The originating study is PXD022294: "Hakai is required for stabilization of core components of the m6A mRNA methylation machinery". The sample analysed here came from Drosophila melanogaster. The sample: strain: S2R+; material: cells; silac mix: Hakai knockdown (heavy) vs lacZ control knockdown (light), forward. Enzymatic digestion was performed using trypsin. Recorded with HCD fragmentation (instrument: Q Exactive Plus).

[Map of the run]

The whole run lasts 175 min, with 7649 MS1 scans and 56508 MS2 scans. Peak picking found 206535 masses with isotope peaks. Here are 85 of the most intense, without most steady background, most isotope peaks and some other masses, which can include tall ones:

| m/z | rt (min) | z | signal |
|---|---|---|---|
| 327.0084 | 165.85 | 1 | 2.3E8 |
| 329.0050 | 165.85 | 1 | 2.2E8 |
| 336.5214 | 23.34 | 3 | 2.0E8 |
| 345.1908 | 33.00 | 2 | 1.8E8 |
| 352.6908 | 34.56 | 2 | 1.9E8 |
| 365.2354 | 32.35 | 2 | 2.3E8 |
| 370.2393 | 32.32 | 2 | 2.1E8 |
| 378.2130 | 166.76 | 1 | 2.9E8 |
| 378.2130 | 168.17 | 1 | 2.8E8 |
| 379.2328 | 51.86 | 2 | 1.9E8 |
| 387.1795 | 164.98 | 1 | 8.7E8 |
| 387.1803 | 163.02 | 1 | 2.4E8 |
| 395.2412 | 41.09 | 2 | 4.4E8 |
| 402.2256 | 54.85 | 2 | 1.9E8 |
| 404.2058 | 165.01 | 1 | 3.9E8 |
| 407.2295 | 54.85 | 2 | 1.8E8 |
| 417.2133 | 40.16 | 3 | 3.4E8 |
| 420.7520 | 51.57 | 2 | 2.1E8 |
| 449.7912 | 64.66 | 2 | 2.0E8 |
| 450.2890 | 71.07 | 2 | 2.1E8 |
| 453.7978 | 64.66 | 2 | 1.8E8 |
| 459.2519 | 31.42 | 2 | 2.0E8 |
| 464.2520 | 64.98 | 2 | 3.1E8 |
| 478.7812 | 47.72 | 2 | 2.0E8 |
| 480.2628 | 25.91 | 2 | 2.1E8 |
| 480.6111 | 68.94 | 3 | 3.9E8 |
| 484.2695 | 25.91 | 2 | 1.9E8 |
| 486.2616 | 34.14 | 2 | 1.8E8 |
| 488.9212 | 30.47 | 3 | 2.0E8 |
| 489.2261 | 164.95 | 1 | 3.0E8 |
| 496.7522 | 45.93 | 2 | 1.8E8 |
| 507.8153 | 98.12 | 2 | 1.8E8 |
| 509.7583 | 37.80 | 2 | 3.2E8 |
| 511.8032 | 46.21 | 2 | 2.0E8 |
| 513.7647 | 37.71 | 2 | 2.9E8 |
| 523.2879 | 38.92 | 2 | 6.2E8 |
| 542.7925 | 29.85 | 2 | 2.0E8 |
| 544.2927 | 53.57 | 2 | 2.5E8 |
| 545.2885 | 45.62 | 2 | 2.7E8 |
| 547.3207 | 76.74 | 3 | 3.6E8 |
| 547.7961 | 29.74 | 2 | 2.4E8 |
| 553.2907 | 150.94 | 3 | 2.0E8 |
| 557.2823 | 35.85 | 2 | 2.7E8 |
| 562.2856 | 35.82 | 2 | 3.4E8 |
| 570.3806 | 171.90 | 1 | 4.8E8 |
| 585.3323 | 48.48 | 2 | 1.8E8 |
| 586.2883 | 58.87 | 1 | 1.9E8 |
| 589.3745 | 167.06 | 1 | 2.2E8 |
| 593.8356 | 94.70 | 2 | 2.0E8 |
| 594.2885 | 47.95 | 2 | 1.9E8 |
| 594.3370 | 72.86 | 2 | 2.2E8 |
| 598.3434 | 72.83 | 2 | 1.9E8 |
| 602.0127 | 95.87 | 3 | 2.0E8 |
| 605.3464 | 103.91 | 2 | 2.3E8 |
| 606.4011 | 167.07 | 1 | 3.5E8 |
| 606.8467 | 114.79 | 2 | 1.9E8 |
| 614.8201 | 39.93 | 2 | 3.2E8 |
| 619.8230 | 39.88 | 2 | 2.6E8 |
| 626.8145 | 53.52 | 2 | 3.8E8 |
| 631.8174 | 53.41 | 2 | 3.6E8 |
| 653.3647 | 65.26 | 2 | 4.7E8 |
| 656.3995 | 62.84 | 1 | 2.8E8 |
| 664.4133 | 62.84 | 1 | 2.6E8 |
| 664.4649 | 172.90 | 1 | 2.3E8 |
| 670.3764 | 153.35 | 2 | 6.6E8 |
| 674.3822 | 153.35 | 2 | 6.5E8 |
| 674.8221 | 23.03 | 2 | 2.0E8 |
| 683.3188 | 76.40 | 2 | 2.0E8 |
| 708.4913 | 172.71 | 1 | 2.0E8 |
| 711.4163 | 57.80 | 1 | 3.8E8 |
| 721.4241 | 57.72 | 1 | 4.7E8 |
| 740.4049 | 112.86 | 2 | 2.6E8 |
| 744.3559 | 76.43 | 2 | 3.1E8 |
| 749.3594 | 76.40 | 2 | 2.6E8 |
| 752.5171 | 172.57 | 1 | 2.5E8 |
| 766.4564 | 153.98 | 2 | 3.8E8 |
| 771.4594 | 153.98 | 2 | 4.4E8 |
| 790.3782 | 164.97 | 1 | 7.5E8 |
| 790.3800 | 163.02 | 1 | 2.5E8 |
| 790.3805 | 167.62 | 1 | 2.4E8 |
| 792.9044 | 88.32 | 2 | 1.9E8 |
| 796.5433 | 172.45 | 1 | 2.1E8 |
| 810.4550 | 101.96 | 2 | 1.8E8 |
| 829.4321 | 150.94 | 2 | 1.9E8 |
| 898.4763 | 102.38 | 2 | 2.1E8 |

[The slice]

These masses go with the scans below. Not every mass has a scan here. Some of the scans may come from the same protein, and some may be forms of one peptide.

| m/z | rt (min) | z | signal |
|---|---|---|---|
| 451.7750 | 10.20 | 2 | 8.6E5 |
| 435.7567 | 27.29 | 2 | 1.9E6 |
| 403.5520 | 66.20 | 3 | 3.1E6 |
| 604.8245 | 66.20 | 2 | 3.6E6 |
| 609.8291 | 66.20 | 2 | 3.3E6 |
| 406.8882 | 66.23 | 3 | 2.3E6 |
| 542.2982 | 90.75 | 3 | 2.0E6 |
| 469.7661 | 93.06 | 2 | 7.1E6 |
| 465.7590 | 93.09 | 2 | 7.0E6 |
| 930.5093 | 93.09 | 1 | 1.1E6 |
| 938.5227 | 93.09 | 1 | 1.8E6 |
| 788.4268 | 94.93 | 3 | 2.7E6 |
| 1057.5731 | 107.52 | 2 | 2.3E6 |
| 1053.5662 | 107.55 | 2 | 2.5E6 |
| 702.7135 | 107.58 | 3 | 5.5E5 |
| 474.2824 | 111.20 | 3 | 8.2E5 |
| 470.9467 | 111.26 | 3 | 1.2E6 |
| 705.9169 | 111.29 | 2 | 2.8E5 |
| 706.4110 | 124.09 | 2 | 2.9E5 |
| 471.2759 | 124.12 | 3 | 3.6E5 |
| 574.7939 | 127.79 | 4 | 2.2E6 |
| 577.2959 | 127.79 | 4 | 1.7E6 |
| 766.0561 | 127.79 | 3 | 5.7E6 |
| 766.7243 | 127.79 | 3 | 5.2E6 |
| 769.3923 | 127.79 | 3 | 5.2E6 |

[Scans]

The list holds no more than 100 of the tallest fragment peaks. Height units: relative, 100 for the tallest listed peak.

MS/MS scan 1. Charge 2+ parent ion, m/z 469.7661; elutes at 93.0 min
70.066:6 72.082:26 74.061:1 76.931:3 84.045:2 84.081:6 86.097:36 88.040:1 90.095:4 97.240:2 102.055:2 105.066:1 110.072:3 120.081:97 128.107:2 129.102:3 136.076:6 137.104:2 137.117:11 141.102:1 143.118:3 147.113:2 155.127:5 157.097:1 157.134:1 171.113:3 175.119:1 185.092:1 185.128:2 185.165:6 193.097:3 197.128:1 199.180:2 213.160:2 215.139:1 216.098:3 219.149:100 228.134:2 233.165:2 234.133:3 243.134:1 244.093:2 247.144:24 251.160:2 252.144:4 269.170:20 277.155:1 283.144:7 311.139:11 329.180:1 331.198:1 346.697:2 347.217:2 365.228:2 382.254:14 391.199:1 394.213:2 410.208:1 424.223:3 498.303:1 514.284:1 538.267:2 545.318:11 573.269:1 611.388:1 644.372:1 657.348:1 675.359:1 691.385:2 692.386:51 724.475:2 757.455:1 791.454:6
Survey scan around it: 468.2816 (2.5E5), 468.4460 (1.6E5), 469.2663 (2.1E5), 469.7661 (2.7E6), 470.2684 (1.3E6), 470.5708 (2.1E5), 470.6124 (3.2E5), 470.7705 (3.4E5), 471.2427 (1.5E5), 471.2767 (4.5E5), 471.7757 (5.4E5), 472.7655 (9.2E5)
Fragment annotation: 72.082 [Imm-V] | 86.097 [Imm-L/I] | 120.081 [Imm-F] | 136.076 [Imm-Y] | 137.117 [y1-H2O+] | 155.127 [y1+] | 219.149 [a2+] | 228.134 [int(LN)] | 247.144 [b2+] | 251.160 [y2-H2O+] | 252.144 [y2-NH3+] | 269.170 [y2+] | 277.155 [int(YL)] | 283.144 [int(FY-CO)] | 311.139 [int(FY)] | 346.697 [y5++] | 365.228 [y3-NH3+] | 382.254 [y3+] | 391.199 [int(YLN)] | 394.213 [b3+] | 410.208 [int(VFY)] | 424.223 [int(FYL)] | 538.267 [int(FYLN)] | 545.318 [y4+] | 675.359 [y5-NH3+] | 692.386 [y5+] | 791.454 [y6+]
Call: FVFYLNK(+8), probability 99%

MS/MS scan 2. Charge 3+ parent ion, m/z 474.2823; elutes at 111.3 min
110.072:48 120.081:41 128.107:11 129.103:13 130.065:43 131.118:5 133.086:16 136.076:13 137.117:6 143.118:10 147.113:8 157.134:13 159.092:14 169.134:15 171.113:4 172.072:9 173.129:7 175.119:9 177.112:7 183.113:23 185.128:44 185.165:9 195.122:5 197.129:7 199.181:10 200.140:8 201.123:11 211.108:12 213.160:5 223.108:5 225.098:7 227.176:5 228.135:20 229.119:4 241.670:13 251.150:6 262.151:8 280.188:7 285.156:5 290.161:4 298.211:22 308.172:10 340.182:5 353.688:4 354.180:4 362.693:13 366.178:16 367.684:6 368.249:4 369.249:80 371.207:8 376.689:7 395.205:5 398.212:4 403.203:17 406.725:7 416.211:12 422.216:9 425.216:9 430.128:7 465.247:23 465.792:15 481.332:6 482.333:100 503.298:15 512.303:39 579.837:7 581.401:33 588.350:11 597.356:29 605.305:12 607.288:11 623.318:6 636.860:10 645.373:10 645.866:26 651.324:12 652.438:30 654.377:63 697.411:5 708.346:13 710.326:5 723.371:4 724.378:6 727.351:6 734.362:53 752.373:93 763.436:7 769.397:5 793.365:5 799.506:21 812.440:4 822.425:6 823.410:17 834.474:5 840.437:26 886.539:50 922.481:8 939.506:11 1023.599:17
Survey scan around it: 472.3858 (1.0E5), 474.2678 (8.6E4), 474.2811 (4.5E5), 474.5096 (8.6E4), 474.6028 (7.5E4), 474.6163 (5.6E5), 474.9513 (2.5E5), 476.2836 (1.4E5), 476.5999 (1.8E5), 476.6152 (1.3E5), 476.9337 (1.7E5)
Fragment annotation: 110.072 [Imm-H] | 120.081 [Imm-F] | 143.118 [int(GL-CO)] | 171.113 [int(GL)] | 172.072 [int(NG)] | 185.128 [y1+] | 185.165 [int(VL-CO)] | 200.140 [a2+] | 211.108 [b2-NH3+] | 213.160 [int(VL)] | 225.098 [int(HS)] | 228.135 [b2+] | 241.670 [y4++] | 251.150 [int(LH)] | 285.156 [b3+] | 298.211 [y2+] | 308.172 [int(GLH)] | 369.249 [y3+] | 376.689 [b7-NH3++] | 395.205 [int(GLHS)] | 422.216 [int(NGLH)] | 482.333 [y4+] | 503.298 [y9-H2O++] | 512.303 [y9++] | 581.401 [y5+] | 588.350 [y11-H2O++] | 597.356 [y11++] | 605.305 [b6-NH3+] | 645.373 [y12-H2O++] | 645.866 [y12-NH3++] | 652.438 [y6+] | 654.377 [y12++] | 752.373 [b7-NH3+] | 769.397 [b7+] | 799.506 [y7+] | 812.440 [a8+] | 822.425 [b8-H2O+] | 823.410 [b8-NH3+] | 840.437 [b8+] | 886.539 [y8+] | 922.481 [b9-NH3+] | 939.506 [b9+] | 1023.599 [y9+]
Call: LNGLHSFAVLALR(+10), probability 99%

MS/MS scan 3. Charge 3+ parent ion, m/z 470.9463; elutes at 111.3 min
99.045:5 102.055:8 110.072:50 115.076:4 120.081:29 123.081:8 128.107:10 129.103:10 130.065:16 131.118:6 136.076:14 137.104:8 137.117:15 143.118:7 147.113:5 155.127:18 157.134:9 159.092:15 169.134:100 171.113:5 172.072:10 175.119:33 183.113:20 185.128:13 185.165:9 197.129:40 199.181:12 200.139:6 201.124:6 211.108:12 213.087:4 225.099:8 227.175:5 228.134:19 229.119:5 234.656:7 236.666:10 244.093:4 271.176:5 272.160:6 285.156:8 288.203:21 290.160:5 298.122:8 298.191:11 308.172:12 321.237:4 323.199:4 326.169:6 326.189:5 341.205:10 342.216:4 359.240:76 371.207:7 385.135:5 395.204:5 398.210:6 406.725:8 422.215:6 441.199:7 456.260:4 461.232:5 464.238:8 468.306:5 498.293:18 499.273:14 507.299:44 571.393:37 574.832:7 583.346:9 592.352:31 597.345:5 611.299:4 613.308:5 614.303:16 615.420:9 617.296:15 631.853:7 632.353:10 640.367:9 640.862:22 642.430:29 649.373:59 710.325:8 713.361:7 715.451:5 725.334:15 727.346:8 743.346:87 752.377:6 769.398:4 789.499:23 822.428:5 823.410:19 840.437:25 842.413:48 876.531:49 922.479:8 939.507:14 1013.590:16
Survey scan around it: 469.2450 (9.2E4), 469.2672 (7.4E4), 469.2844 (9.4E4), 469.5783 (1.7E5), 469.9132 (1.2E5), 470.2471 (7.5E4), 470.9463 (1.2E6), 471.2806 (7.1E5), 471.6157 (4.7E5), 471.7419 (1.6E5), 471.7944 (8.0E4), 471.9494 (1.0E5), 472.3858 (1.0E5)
Compared with scan 2, this peptide measures about 10.01 Da lighter. Shared peaks include scan 2's b2+, b3+, b7+, b8+ and b9+. Shifted by that mass, divided by the ion's charge: scan 2's y1+ to 175.119, y2+ to 288.203, y3+ to 359.240, y4++ to 236.666, y5+ to 571.393.
Fragment annotation: 110.072 [Imm-H] | 120.081 [Imm-F] | 143.118 [int(GL-CO)] | 157.134 [int(LA-CO)] | 171.113 [int(GL)] | 172.072 [int(NG)] | 175.119 [y1+] | 185.128 [int(LA)] | 200.139 [a2+] | 211.108 [b2-NH3+] | 225.099 [int(HS)] | 228.134 [b2+] | 236.666 [y4++] | 271.176 [y2-NH3+] | 285.156 [b3+] | 288.203 [y2+] | 308.172 [int(GLH)] | 342.216 [y3-NH3+] | 359.240 [y3+] | 395.204 [int(GLHS)] | 422.215 [int(NGLH)] | 498.293 [y9-H2O++] | 507.299 [y9++] | 571.393 [y5+] | 583.346 [y11-H2O++] | 592.352 [y11++] | 640.367 [y12-H2O++] | 640.862 [y12-NH3++] | 642.430 [y6+] | 649.373 [y12++] | 752.377 [b7-NH3+] | 769.398 [b7+] | 789.499 [y7+] | 822.428 [b8-H2O+] | 823.410 [b8-NH3+] | 840.437 [b8+] | 876.531 [y8+] | 922.479 [b9-NH3+] | 939.507 [b9+] | 1013.590 [y9+]
Call: LNGLHSFAVLALR, probability 99%

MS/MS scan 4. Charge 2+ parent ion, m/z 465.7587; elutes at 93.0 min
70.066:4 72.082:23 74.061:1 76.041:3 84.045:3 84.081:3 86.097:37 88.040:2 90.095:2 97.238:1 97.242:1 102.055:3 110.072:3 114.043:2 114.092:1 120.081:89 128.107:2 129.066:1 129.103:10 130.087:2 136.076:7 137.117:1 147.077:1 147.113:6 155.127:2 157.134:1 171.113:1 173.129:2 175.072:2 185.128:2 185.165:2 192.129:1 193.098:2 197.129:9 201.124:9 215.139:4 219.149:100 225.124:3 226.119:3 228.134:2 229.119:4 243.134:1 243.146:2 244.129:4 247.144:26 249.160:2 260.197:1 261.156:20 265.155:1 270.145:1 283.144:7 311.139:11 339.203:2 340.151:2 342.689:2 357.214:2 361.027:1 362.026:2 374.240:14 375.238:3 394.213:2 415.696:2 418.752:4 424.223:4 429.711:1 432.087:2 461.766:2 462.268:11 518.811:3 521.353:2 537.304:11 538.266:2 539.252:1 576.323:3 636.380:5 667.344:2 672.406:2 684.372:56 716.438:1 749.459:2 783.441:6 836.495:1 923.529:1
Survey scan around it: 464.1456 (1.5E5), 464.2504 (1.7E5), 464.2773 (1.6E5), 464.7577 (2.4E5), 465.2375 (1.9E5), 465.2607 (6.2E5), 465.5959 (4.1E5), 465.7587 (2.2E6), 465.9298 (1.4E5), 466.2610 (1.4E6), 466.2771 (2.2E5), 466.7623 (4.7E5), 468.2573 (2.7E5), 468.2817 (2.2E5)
Relative to scan 1, this peptide measures about 8.01 Da lighter. The peaks in common include that scan's b2+ and b3+. Moved by the same mass: scan 1's y1+ to 147.113, y2+ to 261.156, y3+ to 374.240, y4+ to 537.304, y5+ to 684.372.
Fragment annotation: 72.082 [Imm-V] | 84.081 [Imm-K-NH3] | 86.097 [Imm-L/I] | 120.081 [Imm-F] | 129.103 [y1-H2O+] | 130.087 [y1-NH3+] | 136.076 [Imm-Y] | 147.113 [y1+] | 219.149 [a2+] | 228.134 [int(LN)] | 243.146 [y2-H2O+] | 244.129 [y2-NH3+] | 247.144 [b2+] | 261.156 [y2+] | 283.144 [int(FY-CO)] | 311.139 [int(FY)] | 342.689 [y5++] | 357.214 [y3-NH3+] | 374.240 [y3+] | 394.213 [b3+] | 424.223 [int(FYL)] | 537.304 [y4+] | 538.266 [int(FYLN)] | 667.344 [y5-NH3+] | 684.372 [y5+] | 783.441 [y6+]
Call: FVFYLNK, probability 99%

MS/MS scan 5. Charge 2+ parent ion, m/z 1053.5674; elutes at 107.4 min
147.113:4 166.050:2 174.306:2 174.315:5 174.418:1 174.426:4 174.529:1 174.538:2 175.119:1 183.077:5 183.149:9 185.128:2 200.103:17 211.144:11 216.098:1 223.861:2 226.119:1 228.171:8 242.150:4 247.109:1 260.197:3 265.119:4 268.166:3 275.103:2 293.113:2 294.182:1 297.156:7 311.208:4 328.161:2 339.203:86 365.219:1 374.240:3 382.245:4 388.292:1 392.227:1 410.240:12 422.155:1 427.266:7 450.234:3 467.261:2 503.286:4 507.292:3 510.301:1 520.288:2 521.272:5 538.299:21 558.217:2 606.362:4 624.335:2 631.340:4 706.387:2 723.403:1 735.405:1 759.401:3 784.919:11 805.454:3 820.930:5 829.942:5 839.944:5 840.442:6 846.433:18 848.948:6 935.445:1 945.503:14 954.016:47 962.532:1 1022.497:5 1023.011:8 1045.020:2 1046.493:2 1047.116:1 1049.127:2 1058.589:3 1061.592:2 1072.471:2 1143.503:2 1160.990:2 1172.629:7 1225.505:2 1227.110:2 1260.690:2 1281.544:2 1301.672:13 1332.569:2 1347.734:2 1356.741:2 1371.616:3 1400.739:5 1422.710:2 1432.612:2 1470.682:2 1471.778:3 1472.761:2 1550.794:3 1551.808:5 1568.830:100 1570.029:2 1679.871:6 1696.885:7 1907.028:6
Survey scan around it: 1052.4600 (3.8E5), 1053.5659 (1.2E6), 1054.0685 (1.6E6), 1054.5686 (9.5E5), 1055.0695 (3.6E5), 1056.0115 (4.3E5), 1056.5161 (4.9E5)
Fragment annotation: 147.113 [y1+] | 183.077 [b2-NH3+] | 183.149 [int(PL-CO)] | 200.103 [b2+] | 211.144 [int(PL)] | 216.098 [int(SQ)] | 226.119 [int(QP)] | 242.150 [int(LQ)] | 260.197 [y2+] | 268.166 [int(PAV)] | 297.156 [b3+] | 339.203 [int(QPL)] | 374.240 [y3+] | 382.245 [a4+] | 392.227 [b4-H2O+] | 410.240 [b4+] | 467.261 [int(QPLQ)] | 503.286 [y4+] | 507.292 [int(PLQPA)] | 510.301 [a5+] | 520.288 [b5-H2O+] | 521.272 [b5-NH3+] | 538.299 [b5+] | 606.362 [int(PLQPAV)] | 624.335 [int(PAVENL)] | 631.340 [y5+] | 706.387 [b7+] | 759.401 [y6+] | 784.919 [y14++] | 805.454 [b8+] | 839.944 [y15-H2O++] | 840.442 [y15-NH3++] | 846.433 [y7+] | 848.948 [y15++] | 945.503 [y8+] | 954.016 [y17++] | 1058.589 [y9+] | 1172.629 [y10+] | 1260.690 [b12+] | 1301.672 [y11+] | 1347.734 [b13+] | 1400.739 [y12+] | 1471.778 [y13+] | 1551.808 [y14-NH3+] | 1568.830 [y14+] | 1679.871 [y15-NH3+] | 1696.885 [y15+] | 1907.028 [y17+]
Call: AQPLQPAVENLVSQQENIK, probability 99%

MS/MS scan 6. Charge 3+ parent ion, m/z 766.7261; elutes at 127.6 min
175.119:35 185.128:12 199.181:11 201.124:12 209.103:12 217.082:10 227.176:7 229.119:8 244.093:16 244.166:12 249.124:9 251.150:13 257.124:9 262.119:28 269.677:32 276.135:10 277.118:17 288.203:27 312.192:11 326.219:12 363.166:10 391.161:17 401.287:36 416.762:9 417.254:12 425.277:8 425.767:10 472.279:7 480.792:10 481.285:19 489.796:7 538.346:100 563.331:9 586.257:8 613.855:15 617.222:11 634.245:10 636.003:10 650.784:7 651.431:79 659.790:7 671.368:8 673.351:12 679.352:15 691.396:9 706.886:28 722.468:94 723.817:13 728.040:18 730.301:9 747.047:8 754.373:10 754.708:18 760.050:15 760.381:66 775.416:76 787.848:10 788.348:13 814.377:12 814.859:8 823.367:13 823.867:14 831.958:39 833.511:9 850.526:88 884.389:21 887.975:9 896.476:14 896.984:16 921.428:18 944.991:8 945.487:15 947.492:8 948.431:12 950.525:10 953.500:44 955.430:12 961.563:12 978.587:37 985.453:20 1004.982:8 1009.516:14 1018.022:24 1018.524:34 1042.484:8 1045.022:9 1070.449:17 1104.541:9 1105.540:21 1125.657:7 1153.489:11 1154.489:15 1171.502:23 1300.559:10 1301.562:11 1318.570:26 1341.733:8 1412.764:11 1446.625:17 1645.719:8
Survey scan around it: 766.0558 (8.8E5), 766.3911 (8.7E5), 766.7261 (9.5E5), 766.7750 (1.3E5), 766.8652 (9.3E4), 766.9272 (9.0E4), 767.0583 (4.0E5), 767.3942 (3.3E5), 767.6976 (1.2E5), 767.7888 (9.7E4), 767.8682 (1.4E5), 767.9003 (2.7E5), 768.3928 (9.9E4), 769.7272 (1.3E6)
Fragment annotation: 175.119 [y1+] | 185.128 [int(AI)] | 199.181 [int(LL-CO)] | 209.103 [int(HA)] | 217.082 [int(DT)] | 227.176 [int(LL)] | 244.093 [int(EN)] | 249.124 [int(TF)] | 251.150 [int(LH)] | 257.124 [int(QQ)] | 262.119 [b3+] | 269.677 [y4++] | 276.135 [int(FQ)] | 277.118 [int(FE)] | 288.203 [y2+] | 326.219 [y5++] | 363.166 [a4+] | 391.161 [b4+] | 401.287 [y3+] | 417.254 [y7-NH3++] | 425.767 [y7++] | 481.285 [y8-NH3++] | 489.796 [y8++] | 538.346 [y4+] | 563.331 [y9++] | 586.257 [b11++] | 613.855 [y10++] | 617.222 [b6-NH3+] | 634.245 [b6+] | 650.784 [b12-H2O++] | 651.431 [y5+] | 659.790 [b12++] | 671.368 [y11++] | 706.886 [y12++] | 722.468 [y6+] | 723.817 [b13++] | 728.040 [y18+++] | 730.301 [b7-NH3+] | 747.047 [y19+++] | 760.050 [parent-H2O+++] | 760.381 [parent-NH3+++] | 775.416 [y13++] | 787.848 [b14++] | 788.348 [b14++ M+1] | 814.859 [b15-NH3++] | 823.367 [b15++] | 823.867 [b15++ M+1] | 831.958 [y14++] | 850.526 [y7+] | 884.389 [b8+] | 896.476 [y15++] | 896.984 [y15++ M+1] | 944.991 [y16-NH3++] | 945.487 [y16-NH3++ M+1] | 948.431 [b17++] | 953.500 [y16++] | 955.430 [b9+] | 961.563 [y8-NH3+] | 978.587 [y8+] | 1004.982 [b18++] | 1009.516 [y17-NH3++] | 1018.022 [y17++] | 1018.524 [y17++ M+1] | 1070.449 [b10+] | 1125.657 [y9+] | 1153.489 [b11-H2O+] | 1154.489 [b11-H2O+ M+1] | 1171.502 [b11+] | 1300.559 [b12-H2O+] | 1301.562 [b12-H2O+ M+1] | 1318.570 [b12+] | 1341.733 [y11+] | 1412.764 [y12+] | 1446.625 [b13+] | 1645.719 [b15+]
Call: GGFENELHADTFQQAIHLLR with an M+2 precursor, probability 99%

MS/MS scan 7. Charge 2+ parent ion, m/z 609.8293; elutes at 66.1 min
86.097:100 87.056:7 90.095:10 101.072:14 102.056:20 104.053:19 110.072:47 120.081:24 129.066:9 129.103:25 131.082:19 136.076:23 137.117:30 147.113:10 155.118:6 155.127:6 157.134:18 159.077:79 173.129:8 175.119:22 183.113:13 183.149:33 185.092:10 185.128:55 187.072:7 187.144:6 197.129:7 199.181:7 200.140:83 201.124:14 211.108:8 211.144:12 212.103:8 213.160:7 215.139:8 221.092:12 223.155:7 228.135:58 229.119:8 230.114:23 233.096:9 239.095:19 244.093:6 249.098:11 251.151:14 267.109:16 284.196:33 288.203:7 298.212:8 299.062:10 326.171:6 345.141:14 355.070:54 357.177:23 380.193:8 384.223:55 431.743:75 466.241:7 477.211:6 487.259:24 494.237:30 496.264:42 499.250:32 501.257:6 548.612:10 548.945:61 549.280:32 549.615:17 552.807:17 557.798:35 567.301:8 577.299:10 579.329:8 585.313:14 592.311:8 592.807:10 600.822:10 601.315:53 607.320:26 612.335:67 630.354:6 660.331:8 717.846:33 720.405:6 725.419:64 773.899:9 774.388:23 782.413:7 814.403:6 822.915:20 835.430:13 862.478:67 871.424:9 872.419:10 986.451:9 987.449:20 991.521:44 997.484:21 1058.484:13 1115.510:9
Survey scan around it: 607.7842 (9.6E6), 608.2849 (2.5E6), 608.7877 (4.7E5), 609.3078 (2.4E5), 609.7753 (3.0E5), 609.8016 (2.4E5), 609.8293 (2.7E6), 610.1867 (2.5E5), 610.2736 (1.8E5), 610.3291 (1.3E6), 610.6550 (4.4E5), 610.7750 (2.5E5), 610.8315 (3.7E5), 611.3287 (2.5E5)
Fragment annotation: 86.097 [Imm-L/I] | 87.056 [a1+] | 101.072 [Imm-Q] | 102.056 [Imm-E] | 110.072 [Imm-H] | 159.077 [int(DA-CO)] | 185.128 [y1+] | 187.072 [int(DA)] | 200.140 [a2+] | 201.124 [int(LD-CO)] | 211.108 [b2-NH3+] | 223.155 [int(HL-CO)] | 228.135 [b2+] | 229.119 [int(LD)] | 249.098 [int(EH-H2O)] | 251.151 [int(HL)] | 267.109 [int(EH)] | 357.177 [b3+] | 380.193 [int(LEH)] | 384.223 [y3+] | 431.743 [y7++] | 466.241 [a4+] | 477.211 [b4-NH3+] | 487.259 [y8-H2O++] | 494.237 [b4+] | 496.264 [y8++] | 499.250 [y4+] | 552.807 [y9++] | 579.329 [a5+] | 600.822 [parent-H2O++] | 601.315 [parent-NH3++] | 607.320 [b5+] | 612.335 [y5+] | 720.405 [b6+] | 725.419 [y6+] | 835.430 [b7+] | 862.478 [y7+] | 991.521 [y8+]
Call: NLEHLLDAQR(+10), probability 99%

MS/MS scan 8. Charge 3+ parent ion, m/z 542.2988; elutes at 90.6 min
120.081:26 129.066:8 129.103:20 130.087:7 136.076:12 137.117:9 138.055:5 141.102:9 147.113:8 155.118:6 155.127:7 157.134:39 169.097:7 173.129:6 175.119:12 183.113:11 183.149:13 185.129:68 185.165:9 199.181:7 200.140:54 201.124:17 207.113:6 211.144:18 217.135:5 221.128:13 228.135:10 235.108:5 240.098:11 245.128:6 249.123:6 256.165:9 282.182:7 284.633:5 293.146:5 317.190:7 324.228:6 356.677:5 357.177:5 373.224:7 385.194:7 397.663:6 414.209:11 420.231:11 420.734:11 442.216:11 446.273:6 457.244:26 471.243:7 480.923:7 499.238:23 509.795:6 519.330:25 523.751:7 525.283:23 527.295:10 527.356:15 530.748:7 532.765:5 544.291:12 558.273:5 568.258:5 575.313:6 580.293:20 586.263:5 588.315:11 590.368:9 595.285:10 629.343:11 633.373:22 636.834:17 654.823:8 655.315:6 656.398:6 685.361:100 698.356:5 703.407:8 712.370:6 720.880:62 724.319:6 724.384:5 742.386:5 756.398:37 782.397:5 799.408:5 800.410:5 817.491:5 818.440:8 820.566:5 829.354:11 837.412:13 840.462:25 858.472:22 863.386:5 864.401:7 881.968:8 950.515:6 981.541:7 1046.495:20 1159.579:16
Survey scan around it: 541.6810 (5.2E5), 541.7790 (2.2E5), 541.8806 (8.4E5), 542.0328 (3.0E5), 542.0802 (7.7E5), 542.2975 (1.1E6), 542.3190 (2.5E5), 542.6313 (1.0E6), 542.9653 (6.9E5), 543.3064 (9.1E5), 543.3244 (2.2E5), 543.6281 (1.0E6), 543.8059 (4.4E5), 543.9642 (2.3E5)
Fragment annotation: 157.134 [a2+] | 175.119 [y1+] | 185.129 [b2+] | 256.165 [b3+] | 282.182 [int(APL)] | 324.228 [int(PLL)] | 446.273 [y4+] | 457.244 [y11+++] | 480.923 [y12+++] | 523.751 [y8++] | 575.313 [y5+] | 580.293 [y9++] | 636.834 [y10++] | 685.361 [y11++] | 703.407 [y6+] | 712.370 [y12-NH3++] | 720.880 [y12++] | 756.398 [y13++] | 818.440 [y7+] | 1046.495 [y8+] | 1159.579 [y9+]
Call: IAAPLLC(nem)DKESAIR, probability 99%

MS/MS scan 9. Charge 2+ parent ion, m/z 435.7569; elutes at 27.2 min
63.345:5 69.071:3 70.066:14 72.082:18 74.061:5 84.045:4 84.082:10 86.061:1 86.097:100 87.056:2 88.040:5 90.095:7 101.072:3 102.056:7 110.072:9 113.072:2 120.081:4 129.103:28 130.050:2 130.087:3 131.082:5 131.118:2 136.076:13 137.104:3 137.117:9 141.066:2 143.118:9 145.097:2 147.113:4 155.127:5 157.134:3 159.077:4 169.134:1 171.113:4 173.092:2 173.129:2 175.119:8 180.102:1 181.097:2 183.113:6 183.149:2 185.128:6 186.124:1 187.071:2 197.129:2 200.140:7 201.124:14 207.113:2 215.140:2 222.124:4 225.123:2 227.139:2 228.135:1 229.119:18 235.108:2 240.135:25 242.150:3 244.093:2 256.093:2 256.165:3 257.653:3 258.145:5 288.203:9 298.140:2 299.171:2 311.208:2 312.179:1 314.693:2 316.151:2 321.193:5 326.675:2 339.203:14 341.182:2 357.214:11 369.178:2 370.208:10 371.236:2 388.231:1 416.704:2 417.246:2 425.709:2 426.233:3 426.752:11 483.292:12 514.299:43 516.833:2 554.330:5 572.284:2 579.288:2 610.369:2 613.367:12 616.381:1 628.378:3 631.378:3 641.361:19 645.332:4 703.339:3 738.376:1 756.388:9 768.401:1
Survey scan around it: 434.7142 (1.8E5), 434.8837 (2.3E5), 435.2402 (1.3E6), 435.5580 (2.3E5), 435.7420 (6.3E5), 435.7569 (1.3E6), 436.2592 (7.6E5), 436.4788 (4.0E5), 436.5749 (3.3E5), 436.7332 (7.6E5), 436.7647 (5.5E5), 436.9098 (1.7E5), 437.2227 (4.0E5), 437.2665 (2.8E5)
Fragment annotation: 70.066 [Imm-P] | 72.082 [Imm-V] | 84.045 [Imm-E-H2O] | 84.082 [Imm-K-NH3] | 86.097 [Imm-L/I] | 102.056 [a1+] | 169.134 [int(VP-CO)] | 175.119 [y1+] | 197.129 [int(VP)] | 240.135 [b2-H2O+] | 257.653 [y4++] | 258.145 [b2+] | 288.203 [y2+] | 339.203 [b3-H2O+] | 357.214 [b3+] | 371.236 [y6++] | 417.246 [y3+] | 426.752 [parent-H2O++] | 514.299 [y4+] | 613.367 [y5+]
Call: EKVPEIR, probability 99%

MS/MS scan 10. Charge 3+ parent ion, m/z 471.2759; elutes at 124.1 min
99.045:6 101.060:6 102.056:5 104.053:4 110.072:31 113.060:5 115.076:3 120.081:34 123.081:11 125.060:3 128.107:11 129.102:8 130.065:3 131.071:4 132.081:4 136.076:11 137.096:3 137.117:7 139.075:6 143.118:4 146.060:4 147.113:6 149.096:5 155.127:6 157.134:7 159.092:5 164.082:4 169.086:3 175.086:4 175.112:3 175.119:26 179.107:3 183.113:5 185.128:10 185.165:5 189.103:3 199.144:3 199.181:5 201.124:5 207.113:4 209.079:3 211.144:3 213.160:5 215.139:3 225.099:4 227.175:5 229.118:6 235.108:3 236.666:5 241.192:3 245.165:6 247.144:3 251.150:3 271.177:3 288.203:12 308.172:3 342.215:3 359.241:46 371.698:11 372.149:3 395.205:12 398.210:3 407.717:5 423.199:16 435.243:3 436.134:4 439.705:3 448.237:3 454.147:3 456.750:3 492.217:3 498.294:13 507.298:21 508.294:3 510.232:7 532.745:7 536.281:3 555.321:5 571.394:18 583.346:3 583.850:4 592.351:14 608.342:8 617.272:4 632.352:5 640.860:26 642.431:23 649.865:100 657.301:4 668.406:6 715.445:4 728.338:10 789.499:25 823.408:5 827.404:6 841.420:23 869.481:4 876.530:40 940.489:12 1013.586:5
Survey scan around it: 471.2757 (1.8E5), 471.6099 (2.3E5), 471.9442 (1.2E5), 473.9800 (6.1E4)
Relative to scan 3, the neutral mass is about 0.99 Da heavier. Recurring here: scan 3's y4++, y5+, y6+, y7+, y8+, y9+, y9++ and y11++. Shifted by that mass, divided by the ion's charge: that scan's b2+ to 229.118, b8+ to 841.420, b9+ to 940.489, y12++ to 649.865.
Fragment annotation: 110.072 [Imm-H] | 120.081 [Imm-F] | 157.134 [int(LA-CO)] | 175.119 [y1+] | 185.128 [int(LA)] | 185.165 [int(VL-CO)] | 201.124 [a2+] | 207.113 [int(SF-CO)] | 213.160 [int(VL)] | 225.099 [int(HS)] | 229.118 [b2+] | 235.108 [int(SF)] | 236.666 [y4++] | 251.150 [int(LH)] | 271.177 [y2-NH3+] | 288.203 [y2+] | 308.172 [int(GLH)] | 342.215 [y3-NH3+] | 359.241 [y3+] | 395.205 [int(GLHS)] | 423.199 [int(N(deam)GLH)] | 498.294 [y9-H2O++] | 507.298 [y9++] | 536.281 [b5+] | 555.321 [y10-NH3++] | 571.394 [y5+] | 583.346 [y11-H2O++] | 583.850 [y11-H2O++ M+1] | 592.351 [y11++] | 640.860 [y12-H2O++] | 642.431 [y6+] | 649.865 [y12++] | 789.499 [y7+] | 823.408 [b8-H2O+] | 841.420 [b8+] | 876.530 [y8+] | 940.489 [b9+] | 1013.586 [y9+]
Call: LN(deam)GLHSFAVLALR, probability 99%

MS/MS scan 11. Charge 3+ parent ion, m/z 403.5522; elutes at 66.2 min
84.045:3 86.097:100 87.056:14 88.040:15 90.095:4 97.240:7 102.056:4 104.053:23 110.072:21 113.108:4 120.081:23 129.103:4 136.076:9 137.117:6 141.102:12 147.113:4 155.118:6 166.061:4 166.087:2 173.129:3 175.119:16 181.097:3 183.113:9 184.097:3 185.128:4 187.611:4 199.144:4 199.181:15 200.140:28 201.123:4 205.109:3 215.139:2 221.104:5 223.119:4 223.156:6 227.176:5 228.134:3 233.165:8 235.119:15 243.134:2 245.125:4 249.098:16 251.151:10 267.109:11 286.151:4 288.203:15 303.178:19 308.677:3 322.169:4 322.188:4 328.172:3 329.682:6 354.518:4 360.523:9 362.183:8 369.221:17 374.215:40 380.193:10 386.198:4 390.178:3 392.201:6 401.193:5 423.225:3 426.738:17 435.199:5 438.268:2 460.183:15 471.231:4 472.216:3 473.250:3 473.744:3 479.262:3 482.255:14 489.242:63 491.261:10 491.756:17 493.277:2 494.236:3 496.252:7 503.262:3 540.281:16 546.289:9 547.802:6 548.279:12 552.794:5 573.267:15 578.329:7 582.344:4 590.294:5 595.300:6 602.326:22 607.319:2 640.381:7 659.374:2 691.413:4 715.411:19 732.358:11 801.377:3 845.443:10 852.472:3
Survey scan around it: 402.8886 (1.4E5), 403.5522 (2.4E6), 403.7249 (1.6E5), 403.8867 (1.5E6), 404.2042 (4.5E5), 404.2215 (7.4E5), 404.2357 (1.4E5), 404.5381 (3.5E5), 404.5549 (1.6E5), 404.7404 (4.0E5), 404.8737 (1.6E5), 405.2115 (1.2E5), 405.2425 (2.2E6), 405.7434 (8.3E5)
Compared with scan 7, this peptide measures about 10.01 Da lighter. The peaks in common include scan 7's b2+, b4+ and b5+. Moved by the same mass: scan 7's y1+ to 175.119, y3+ to 374.215, y4+ to 489.242, y5+ to 602.326, y6+ to 715.411.
Fragment annotation: 84.045 [Imm-E-H2O] | 86.097 [Imm-L/I] | 87.056 [a1+] | 88.040 [Imm-D] | 102.056 [Imm-E] | 110.072 [Imm-H] | 175.119 [y1+] | 187.611 [y3++] | 199.181 [int(LL-CO)] | 200.140 [a2+] | 215.139 [int(LE-CO)] | 223.156 [int(HL-CO)] | 227.176 [int(LL)] | 228.134 [b2+] | 243.134 [int(LE)] | 245.125 [y4++] | 249.098 [int(EH-H2O)] | 251.151 [int(HL)] | 267.109 [int(EH)] | 286.151 [y2-NH3+] | 303.178 [y2+] | 362.183 [int(LEH-H2O)] | 374.215 [y3+] | 380.193 [int(LEH)] | 426.738 [y7++] | 471.231 [y4-H2O+] | 472.216 [y4-NH3+] | 479.262 [int(HLLD)] | 482.255 [y8-H2O++] | 489.242 [y4+] | 491.261 [y8++] | 493.277 [int(LEHL)] | 494.236 [b4+] | 547.802 [y9++] | 590.294 [b5-NH3+] | 602.326 [y5+] | 607.319 [b5+] | 715.411 [y6+] | 852.472 [y7+]
Call: NLEHLLDAQR, probability 99%

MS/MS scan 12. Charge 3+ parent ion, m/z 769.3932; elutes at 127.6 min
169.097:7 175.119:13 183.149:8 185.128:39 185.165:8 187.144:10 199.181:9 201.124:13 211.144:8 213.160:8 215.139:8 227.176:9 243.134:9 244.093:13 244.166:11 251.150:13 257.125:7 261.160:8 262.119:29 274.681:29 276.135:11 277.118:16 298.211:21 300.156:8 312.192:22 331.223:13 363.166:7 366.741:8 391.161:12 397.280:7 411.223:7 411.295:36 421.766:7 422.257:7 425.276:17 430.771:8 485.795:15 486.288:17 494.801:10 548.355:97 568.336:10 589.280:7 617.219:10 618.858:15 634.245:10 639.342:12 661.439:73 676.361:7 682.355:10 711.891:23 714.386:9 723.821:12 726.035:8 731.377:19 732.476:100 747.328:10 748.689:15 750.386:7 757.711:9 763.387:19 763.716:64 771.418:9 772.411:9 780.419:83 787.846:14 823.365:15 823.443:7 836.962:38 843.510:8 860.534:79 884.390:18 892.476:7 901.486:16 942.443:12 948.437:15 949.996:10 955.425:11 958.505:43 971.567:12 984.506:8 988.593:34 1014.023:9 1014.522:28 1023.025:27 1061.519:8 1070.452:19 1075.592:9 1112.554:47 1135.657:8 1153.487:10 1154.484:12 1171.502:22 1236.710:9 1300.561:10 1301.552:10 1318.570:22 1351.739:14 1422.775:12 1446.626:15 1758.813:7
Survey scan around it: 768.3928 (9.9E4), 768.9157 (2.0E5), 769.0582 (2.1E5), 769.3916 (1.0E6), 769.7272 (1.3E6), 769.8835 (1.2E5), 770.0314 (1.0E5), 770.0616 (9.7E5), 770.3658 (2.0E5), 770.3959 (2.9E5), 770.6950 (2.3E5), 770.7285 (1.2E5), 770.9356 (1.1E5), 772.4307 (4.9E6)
Fragment annotation: 185.128 [y1+] | 199.181 [int(LL-CO)] | 215.139 [int(EL-CO)] | 227.176 [int(LL)] | 243.134 [int(EL)] | 244.093 [int(EN)] | 251.150 [int(LH)] | 257.125 [int(QQ)] | 262.119 [b3+] | 274.681 [y4++] | 276.135 [int(FQ)] | 277.118 [int(FE)] | 298.211 [y2+] | 331.223 [y5++] | 363.166 [a4+] | 366.741 [y6++] | 391.161 [b4+] | 411.295 [y3+] | 422.257 [y7-NH3++] | 430.771 [y7++] | 486.288 [y8-NH3++] | 494.801 [y8++] | 548.355 [y4+] | 568.336 [y9++] | 617.219 [b6-NH3+] | 618.858 [y10++] | 634.245 [b6+] | 661.439 [y5+] | 682.355 [y17+++] | 711.891 [y12++] | 723.821 [b13++] | 731.377 [y18+++] | 732.476 [y6+] | 747.328 [b7+] | 750.386 [y19+++] | 763.387 [parent-H2O+++] | 763.716 [parent-NH3+++] | 771.418 [y13-H2O++] | 780.419 [y13++] | 787.846 [b14++] | 823.365 [b15++] | 836.962 [y14++] | 843.510 [y7-NH3+] | 860.534 [y7+] | 884.390 [b8+] | 892.476 [y15-H2O++] | 901.486 [y15++] | 948.437 [b17++] | 949.996 [y16-NH3++] | 955.425 [b9+] | 958.505 [y16++] | 971.567 [y8-NH3+] | 988.593 [y8+] | 1014.023 [y17-H2O++] | 1023.025 [y17++] | 1061.519 [b19++] | 1070.452 [b10+] | 1135.657 [y9+] | 1153.487 [b11-H2O+] | 1154.484 [b11-NH3+] | 1171.502 [b11+] | 1236.710 [y10+] | 1300.561 [b12-H2O+] | 1301.552 [b12-NH3+] | 1318.570 [b12+] | 1351.739 [y11+] | 1422.775 [y12+] | 1446.626 [b13+] | 1758.813 [b16+]
Call: GGFENELHADTFQQAIHLLR(+10), probability 99%

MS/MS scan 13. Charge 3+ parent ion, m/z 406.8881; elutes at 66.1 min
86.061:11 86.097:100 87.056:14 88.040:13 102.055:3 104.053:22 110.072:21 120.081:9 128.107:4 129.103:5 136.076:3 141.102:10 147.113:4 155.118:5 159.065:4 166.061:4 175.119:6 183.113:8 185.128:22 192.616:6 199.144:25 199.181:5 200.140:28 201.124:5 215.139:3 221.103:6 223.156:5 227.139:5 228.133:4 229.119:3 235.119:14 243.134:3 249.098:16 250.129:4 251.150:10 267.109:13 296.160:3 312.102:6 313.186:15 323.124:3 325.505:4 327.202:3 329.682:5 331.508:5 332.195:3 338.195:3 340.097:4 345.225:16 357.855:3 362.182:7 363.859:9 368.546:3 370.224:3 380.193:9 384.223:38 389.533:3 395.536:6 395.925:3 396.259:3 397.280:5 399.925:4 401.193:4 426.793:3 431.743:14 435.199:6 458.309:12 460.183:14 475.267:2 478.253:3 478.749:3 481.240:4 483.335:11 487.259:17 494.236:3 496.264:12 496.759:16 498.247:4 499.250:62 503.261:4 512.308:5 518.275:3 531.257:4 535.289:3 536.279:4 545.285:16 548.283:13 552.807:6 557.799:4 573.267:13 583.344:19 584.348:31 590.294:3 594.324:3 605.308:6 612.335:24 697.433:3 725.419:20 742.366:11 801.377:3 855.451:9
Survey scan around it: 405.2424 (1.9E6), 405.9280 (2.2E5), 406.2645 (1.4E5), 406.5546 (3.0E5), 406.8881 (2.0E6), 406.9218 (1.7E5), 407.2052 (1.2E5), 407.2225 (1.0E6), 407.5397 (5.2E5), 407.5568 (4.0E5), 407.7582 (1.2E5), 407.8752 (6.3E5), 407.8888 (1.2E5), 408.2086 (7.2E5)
Same neutral mass as scan 7, at another charge and at about the same time. Recurring here: that scan's y1+, y3+, y4+, y5+, y6+, y7++, y8++ and y9++.
Fragment annotation: 86.097 [Imm-L/I] | 87.056 [a1+] | 88.040 [Imm-D] | 102.055 [Imm-E] | 110.072 [Imm-H] | 185.128 [y1+] | 192.616 [y3++] | 200.140 [a2+] | 201.124 [int(LD-CO)] | 215.139 [int(LE-CO)] | 223.156 [int(HL-CO)] | 228.133 [b2+] | 229.119 [int(LD)] | 243.134 [int(LE)] | 249.098 [int(EH-H2O)] | 250.129 [y4++] | 251.150 [int(HL)] | 267.109 [int(EH)] | 296.160 [y2-NH3+] | 313.186 [y2+] | 362.182 [int(LEH-H2O)] | 380.193 [int(LEH)] | 384.223 [y3+] | 431.743 [y7++] | 481.240 [y4-H2O+] | 487.259 [y8-H2O++] | 494.236 [b4+] | 496.264 [y8++] | 499.250 [y4+] | 552.807 [y9++] | 590.294 [b5-NH3+] | 594.324 [y5-H2O+] | 612.335 [y5+] | 725.419 [y6+]
Call: NLEHLLDAQR(+10), probability 99%

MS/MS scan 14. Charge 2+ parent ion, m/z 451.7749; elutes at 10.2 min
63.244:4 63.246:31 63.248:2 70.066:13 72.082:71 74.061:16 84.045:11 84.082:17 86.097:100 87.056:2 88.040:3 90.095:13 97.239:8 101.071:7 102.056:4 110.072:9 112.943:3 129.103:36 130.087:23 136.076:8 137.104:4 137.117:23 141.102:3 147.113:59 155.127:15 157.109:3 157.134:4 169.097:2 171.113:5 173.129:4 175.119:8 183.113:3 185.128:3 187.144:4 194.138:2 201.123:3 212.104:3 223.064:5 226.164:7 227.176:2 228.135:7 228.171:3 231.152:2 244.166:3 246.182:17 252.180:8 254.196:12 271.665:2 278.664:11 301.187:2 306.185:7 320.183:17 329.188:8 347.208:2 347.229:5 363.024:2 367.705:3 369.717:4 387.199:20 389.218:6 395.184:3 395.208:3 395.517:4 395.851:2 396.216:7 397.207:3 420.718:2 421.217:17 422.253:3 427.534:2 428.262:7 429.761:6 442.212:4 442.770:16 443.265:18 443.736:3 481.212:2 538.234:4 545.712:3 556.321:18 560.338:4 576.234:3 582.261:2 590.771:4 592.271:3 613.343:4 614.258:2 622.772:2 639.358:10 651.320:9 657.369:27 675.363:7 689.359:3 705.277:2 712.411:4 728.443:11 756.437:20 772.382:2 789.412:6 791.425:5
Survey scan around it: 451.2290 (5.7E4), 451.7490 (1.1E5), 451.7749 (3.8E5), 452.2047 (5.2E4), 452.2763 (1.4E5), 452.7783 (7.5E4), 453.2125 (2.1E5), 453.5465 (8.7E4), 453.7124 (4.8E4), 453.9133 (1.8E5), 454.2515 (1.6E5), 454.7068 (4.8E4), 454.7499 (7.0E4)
Fragment annotation: 72.082 [Imm-V] | 74.061 [Imm-T] | 84.045 [Imm-Q-NH3] | 84.082 [Imm-K-NH3] | 101.071 [Imm-Q] | 129.103 [y1-H2O+] | 130.087 [y1-NH3+] | 147.113 [y1+] | 228.171 [y2-H2O+] | 246.182 [y2+] | 278.664 [b5++] | 320.183 [b6-H2O++] | 347.229 [y3+] | 369.717 [b7-H2O++] | 428.262 [b4+] | 442.770 [parent-H2O++] | 443.265 [parent-NH3++] | 556.321 [b5+] | 639.358 [b6-H2O+] | 657.369 [b6+] | 728.443 [a7+] | 756.437 [b7+]
Call: RATVQTVK, probability 80%

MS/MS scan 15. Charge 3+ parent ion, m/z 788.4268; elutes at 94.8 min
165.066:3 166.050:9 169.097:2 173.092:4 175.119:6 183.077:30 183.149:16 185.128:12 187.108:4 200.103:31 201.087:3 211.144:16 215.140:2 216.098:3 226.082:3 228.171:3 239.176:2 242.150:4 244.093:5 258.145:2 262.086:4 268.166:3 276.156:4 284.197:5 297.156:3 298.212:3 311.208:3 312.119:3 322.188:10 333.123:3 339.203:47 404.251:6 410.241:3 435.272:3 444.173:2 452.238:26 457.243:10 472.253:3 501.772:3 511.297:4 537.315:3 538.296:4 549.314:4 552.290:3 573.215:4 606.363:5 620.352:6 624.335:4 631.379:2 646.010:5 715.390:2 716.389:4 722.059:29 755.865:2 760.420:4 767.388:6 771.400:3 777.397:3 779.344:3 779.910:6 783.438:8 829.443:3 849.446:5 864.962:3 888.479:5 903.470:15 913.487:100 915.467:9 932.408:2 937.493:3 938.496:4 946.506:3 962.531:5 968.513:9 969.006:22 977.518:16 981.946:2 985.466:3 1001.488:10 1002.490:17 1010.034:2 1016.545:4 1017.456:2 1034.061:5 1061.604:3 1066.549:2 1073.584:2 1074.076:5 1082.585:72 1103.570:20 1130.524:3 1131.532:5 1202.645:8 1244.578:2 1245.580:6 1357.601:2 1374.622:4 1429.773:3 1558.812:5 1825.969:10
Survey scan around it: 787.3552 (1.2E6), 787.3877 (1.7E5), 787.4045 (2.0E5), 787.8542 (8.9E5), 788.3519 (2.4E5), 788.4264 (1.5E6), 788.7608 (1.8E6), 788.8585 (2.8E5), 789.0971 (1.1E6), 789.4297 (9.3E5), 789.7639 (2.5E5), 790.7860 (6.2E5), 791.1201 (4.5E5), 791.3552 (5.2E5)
Against scan 5, this peptide measures about 257.14 Da heavier. The peaks in common include that scan's b2+, b3+, b4+ and b5+. Moved by the same mass: scan 5's y1+ to 404.251 (y3+ here), y3+ to 631.379 (y5+ here), y4+ to 760.420 (y6+ here), y5+ to 888.479 (y7+ here), y6+ to 1016.545 (y8+ here).
Fragment annotation: 169.097 [int(PA)] | 183.077 [b2-NH3+] | 183.149 [int(PL-CO)] | 187.108 [int(VS)] | 200.103 [b2+] | 211.144 [int(PL)] | 216.098 [int(SQ)] | 226.082 [int(EN-H2O)] | 242.150 [int(LQ)] | 244.093 [int(EN)] | 258.145 [y2-H2O+] | 268.166 [int(PAV)] | 276.156 [y2+] | 297.156 [b3+] | 339.203 [int(QPL)] | 404.251 [y3+] | 410.241 [b4+] | 538.296 [b5+] | 552.290 [y9++] | 606.363 [int(PLQPAV)] | 624.335 [int(PAVENL)] | 631.379 [y5+] | 715.390 [y12++] | 722.059 [y19+++] | 760.420 [y6+] | 771.400 [y13-NH3++] | 779.910 [y13++] | 829.443 [y14++] | 864.962 [y15++] | 888.479 [y7+] | 913.487 [y16++] | 968.513 [y17-H2O++] | 969.006 [y17-NH3++] | 977.518 [y17++] | 1016.545 [y8+] | 1034.061 [y18++] | 1073.584 [y19-H2O++] | 1074.076 [y19-NH3++] | 1082.585 [y19++] | 1103.570 [y9+] | 1202.645 [y10+] | 1429.773 [y12+] | 1558.812 [y13+] | 1825.969 [y16+]
Call: AQPLQPAVENLVSQQENIKEK, probability 99%

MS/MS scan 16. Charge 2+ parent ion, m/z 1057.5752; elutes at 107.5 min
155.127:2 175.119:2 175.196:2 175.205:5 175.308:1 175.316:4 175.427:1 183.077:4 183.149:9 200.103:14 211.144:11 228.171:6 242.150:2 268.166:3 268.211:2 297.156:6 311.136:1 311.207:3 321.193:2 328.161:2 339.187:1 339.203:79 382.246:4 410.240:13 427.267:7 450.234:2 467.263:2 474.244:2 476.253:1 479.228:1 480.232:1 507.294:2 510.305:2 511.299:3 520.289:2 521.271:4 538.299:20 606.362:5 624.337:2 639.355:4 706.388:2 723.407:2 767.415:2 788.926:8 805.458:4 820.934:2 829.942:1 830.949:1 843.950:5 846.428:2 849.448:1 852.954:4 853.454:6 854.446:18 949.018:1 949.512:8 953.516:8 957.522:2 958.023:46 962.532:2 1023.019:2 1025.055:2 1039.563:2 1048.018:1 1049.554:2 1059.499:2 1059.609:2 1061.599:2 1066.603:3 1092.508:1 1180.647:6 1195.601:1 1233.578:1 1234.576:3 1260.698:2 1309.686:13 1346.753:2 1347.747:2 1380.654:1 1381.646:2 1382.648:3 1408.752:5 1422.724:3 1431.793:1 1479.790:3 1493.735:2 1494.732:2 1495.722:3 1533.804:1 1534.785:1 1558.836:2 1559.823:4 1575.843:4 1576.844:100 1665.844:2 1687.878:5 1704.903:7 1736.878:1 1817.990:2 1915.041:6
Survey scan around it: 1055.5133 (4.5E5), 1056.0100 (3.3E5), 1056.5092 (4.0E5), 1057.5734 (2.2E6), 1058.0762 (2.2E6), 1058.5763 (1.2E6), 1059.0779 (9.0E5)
Compared with scan 5, the neutral mass is about 8.02 Da heavier. The peaks in common include that scan's b2+, b3+, b4+, b5+, b7+, b8+ and b12+. Shifted by that mass: that scan's y1+ to 155.127, y2+ to 268.211, y4+ to 511.299, y5+ to 639.355, y6+ to 767.415.
Fragment annotation: 155.127 [y1+] | 183.077 [b2-NH3+] | 183.149 [int(PL-CO)] | 200.103 [b2+] | 211.144 [int(PL)] | 242.150 [int(LQ)] | 268.166 [int(PAV)] | 268.211 [y2+] | 297.156 [b3+] | 339.203 [int(QPL)] | 382.246 [a4+] | 410.240 [b4+] | 467.263 [int(QPLQ)] | 507.294 [int(PLQPA)] | 510.305 [a5+] | 511.299 [y4+] | 520.289 [b5-H2O+] | 521.271 [b5-NH3+] | 538.299 [b5+] | 606.362 [int(PLQPAV)] | 624.337 [int(PAVENL)] | 639.355 [y5+] | 706.388 [b7+] | 767.415 [y6+] | 788.926 [y14++] | 805.458 [b8+] | 843.950 [y15-H2O++] | 852.954 [y15++] | 853.454 [y15++ M+1] | 854.446 [y7+] | 949.018 [y17-H2O++] | 949.512 [y17-NH3++] | 953.516 [y8+] | 958.023 [y17++] | 1066.603 [y9+] | 1180.647 [y10+] | 1260.698 [b12+] | 1309.686 [y11+] | 1408.752 [y12+] | 1479.790 [y13+] | 1558.836 [y14-H2O+] | 1559.823 [y14-NH3+] | 1576.844 [y14+] | 1687.878 [y15-NH3+] | 1704.903 [y15+] | 1817.990 [y16+] | 1915.041 [y17+]
Call: AQPLQPAVENLVSQQENIK(+8), probability 99%

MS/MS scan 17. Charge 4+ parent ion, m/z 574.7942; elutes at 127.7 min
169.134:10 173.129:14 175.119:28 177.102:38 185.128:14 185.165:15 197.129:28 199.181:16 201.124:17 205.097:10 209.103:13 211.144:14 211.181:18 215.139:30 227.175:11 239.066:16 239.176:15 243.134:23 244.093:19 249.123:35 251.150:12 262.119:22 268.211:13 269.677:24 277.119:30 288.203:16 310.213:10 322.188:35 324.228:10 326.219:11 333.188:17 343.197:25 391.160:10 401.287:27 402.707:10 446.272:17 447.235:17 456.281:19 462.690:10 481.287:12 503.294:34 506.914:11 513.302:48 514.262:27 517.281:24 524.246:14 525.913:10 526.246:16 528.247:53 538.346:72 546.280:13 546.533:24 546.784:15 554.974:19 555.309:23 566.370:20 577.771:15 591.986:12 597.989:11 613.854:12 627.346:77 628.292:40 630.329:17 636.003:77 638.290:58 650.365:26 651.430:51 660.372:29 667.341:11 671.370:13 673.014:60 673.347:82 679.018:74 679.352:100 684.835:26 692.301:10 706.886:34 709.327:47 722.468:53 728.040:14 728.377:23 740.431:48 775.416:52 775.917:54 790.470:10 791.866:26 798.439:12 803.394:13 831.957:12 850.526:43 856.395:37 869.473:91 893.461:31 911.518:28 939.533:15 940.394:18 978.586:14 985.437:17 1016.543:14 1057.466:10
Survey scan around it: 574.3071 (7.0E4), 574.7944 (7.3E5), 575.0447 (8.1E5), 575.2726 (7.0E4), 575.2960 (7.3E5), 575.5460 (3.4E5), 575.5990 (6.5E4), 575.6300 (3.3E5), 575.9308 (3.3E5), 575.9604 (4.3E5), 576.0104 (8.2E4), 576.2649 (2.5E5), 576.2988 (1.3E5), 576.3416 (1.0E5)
Compared with scan 12, this peptide measures about 10.01 Da lighter. The peaks in common include that scan's b3+ and b4+. Shifted by that mass, divided by the ion's charge: that scan's y1+ to 175.119, y2+ to 288.203, y3+ to 401.287, y4+ to 538.346, y4++ to 269.677.
Fragment annotation: 175.119 [y1+] | 262.119 [b3+] | 269.677 [y4++] | 288.203 [y2+] | 322.188 [int(LHA)] | 326.219 [y5++] | 391.160 [b4+] | 401.287 [y3+] | 481.287 [y8-NH3++] | 517.281 [y13+++] | 538.346 [y4+] | 546.280 [y18++++] | 546.533 [y18++++ M+1] | 546.784 [y18++++ M+2] | 554.974 [y14+++] | 555.309 [y14+++ M+1] | 597.989 [y15+++] | 613.854 [y10++] | 636.003 [y16+++] | 651.430 [y5+] | 671.370 [y11++] | 679.018 [y17+++] | 679.352 [y17+++ M+1] | 706.886 [y12++] | 722.468 [y6+] | 728.040 [y18+++] | 728.377 [y18+++ M+1] | 775.416 [y13++] | 775.917 [y13++ M+1] | 831.957 [y14++] | 850.526 [y7+] | 978.586 [y8+]
Call: GGFENELHADTFQQAIHLLR, probability 99%

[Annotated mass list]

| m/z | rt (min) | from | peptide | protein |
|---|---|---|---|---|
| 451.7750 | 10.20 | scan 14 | RATVQTVK (uncertain) | GH12023p (Q9VI15), if the peptide is right |
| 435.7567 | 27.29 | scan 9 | EKVPEIR | GH12023p (Q9VI15) |
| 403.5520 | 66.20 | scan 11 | NLEHLLDAQR | GH12023p (Q9VI15) |
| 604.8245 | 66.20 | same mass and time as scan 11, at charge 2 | NLEHLLDAQR | GH12023p (Q9VI15) |
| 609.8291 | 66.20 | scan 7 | NLEHLLDAQR(+10) | GH12023p (Q9VI15) |
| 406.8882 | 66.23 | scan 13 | NLEHLLDAQR(+10) | GH12023p (Q9VI15) |
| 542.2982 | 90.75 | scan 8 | IAAPLLC(nem)DKESAIR | GH12023p (Q9VI15) |
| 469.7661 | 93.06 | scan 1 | FVFYLNK(+8) | GH12023p (Q9VI15) |
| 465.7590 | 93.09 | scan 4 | FVFYLNK | GH12023p (Q9VI15) |
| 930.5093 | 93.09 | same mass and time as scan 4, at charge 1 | FVFYLNK | GH12023p (Q9VI15) |
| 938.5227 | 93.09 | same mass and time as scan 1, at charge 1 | FVFYLNK(+8) | GH12023p (Q9VI15) |
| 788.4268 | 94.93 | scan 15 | AQPLQPAVENLVSQQENIKEK | GH12023p (Q9VI15) |
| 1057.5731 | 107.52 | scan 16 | AQPLQPAVENLVSQQENIK(+8) | GH12023p (Q9VI15) |
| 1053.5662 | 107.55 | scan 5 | AQPLQPAVENLVSQQENIK | GH12023p (Q9VI15) |
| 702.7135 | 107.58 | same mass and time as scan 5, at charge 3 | AQPLQPAVENLVSQQENIK | GH12023p (Q9VI15) |
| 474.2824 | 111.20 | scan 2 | LNGLHSFAVLALR(+10) | GH12023p (Q9VI15) |
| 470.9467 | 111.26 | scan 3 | LNGLHSFAVLALR | GH12023p (Q9VI15) |
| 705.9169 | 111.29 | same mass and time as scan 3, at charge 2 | LNGLHSFAVLALR | GH12023p (Q9VI15) |
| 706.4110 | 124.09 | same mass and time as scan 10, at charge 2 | LN(deam)GLHSFAVLALR | GH12023p (Q9VI15) |
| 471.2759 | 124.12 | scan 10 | LN(deam)GLHSFAVLALR | GH12023p (Q9VI15) |
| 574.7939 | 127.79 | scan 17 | GGFENELHADTFQQAIHLLR | GH12023p (Q9VI15) |
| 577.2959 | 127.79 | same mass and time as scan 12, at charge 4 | GGFENELHADTFQQAIHLLR(+10) | GH12023p (Q9VI15) |
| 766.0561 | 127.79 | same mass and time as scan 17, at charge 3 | GGFENELHADTFQQAIHLLR | GH12023p (Q9VI15) |
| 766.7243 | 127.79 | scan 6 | GGFENELHADTFQQAIHLLR with an M+2 precursor | GH12023p (Q9VI15) |
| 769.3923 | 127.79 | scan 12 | GGFENELHADTFQQAIHLLR(+10) | GH12023p (Q9VI15) |

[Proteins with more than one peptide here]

- Scans 1, 2, 3, 4, 5, 6, 7, 8, 9, 10, 11, 12, 13, 15, 16 and 17: 8 peptides of GH12023p (Dmel\CG10286, Q9VI15). These scans cover residues 51-63, 65-71, 78-91, 133-152, 319-328, 396-416 and 615-621 of its 625 residues. Scan 14 may belong here too.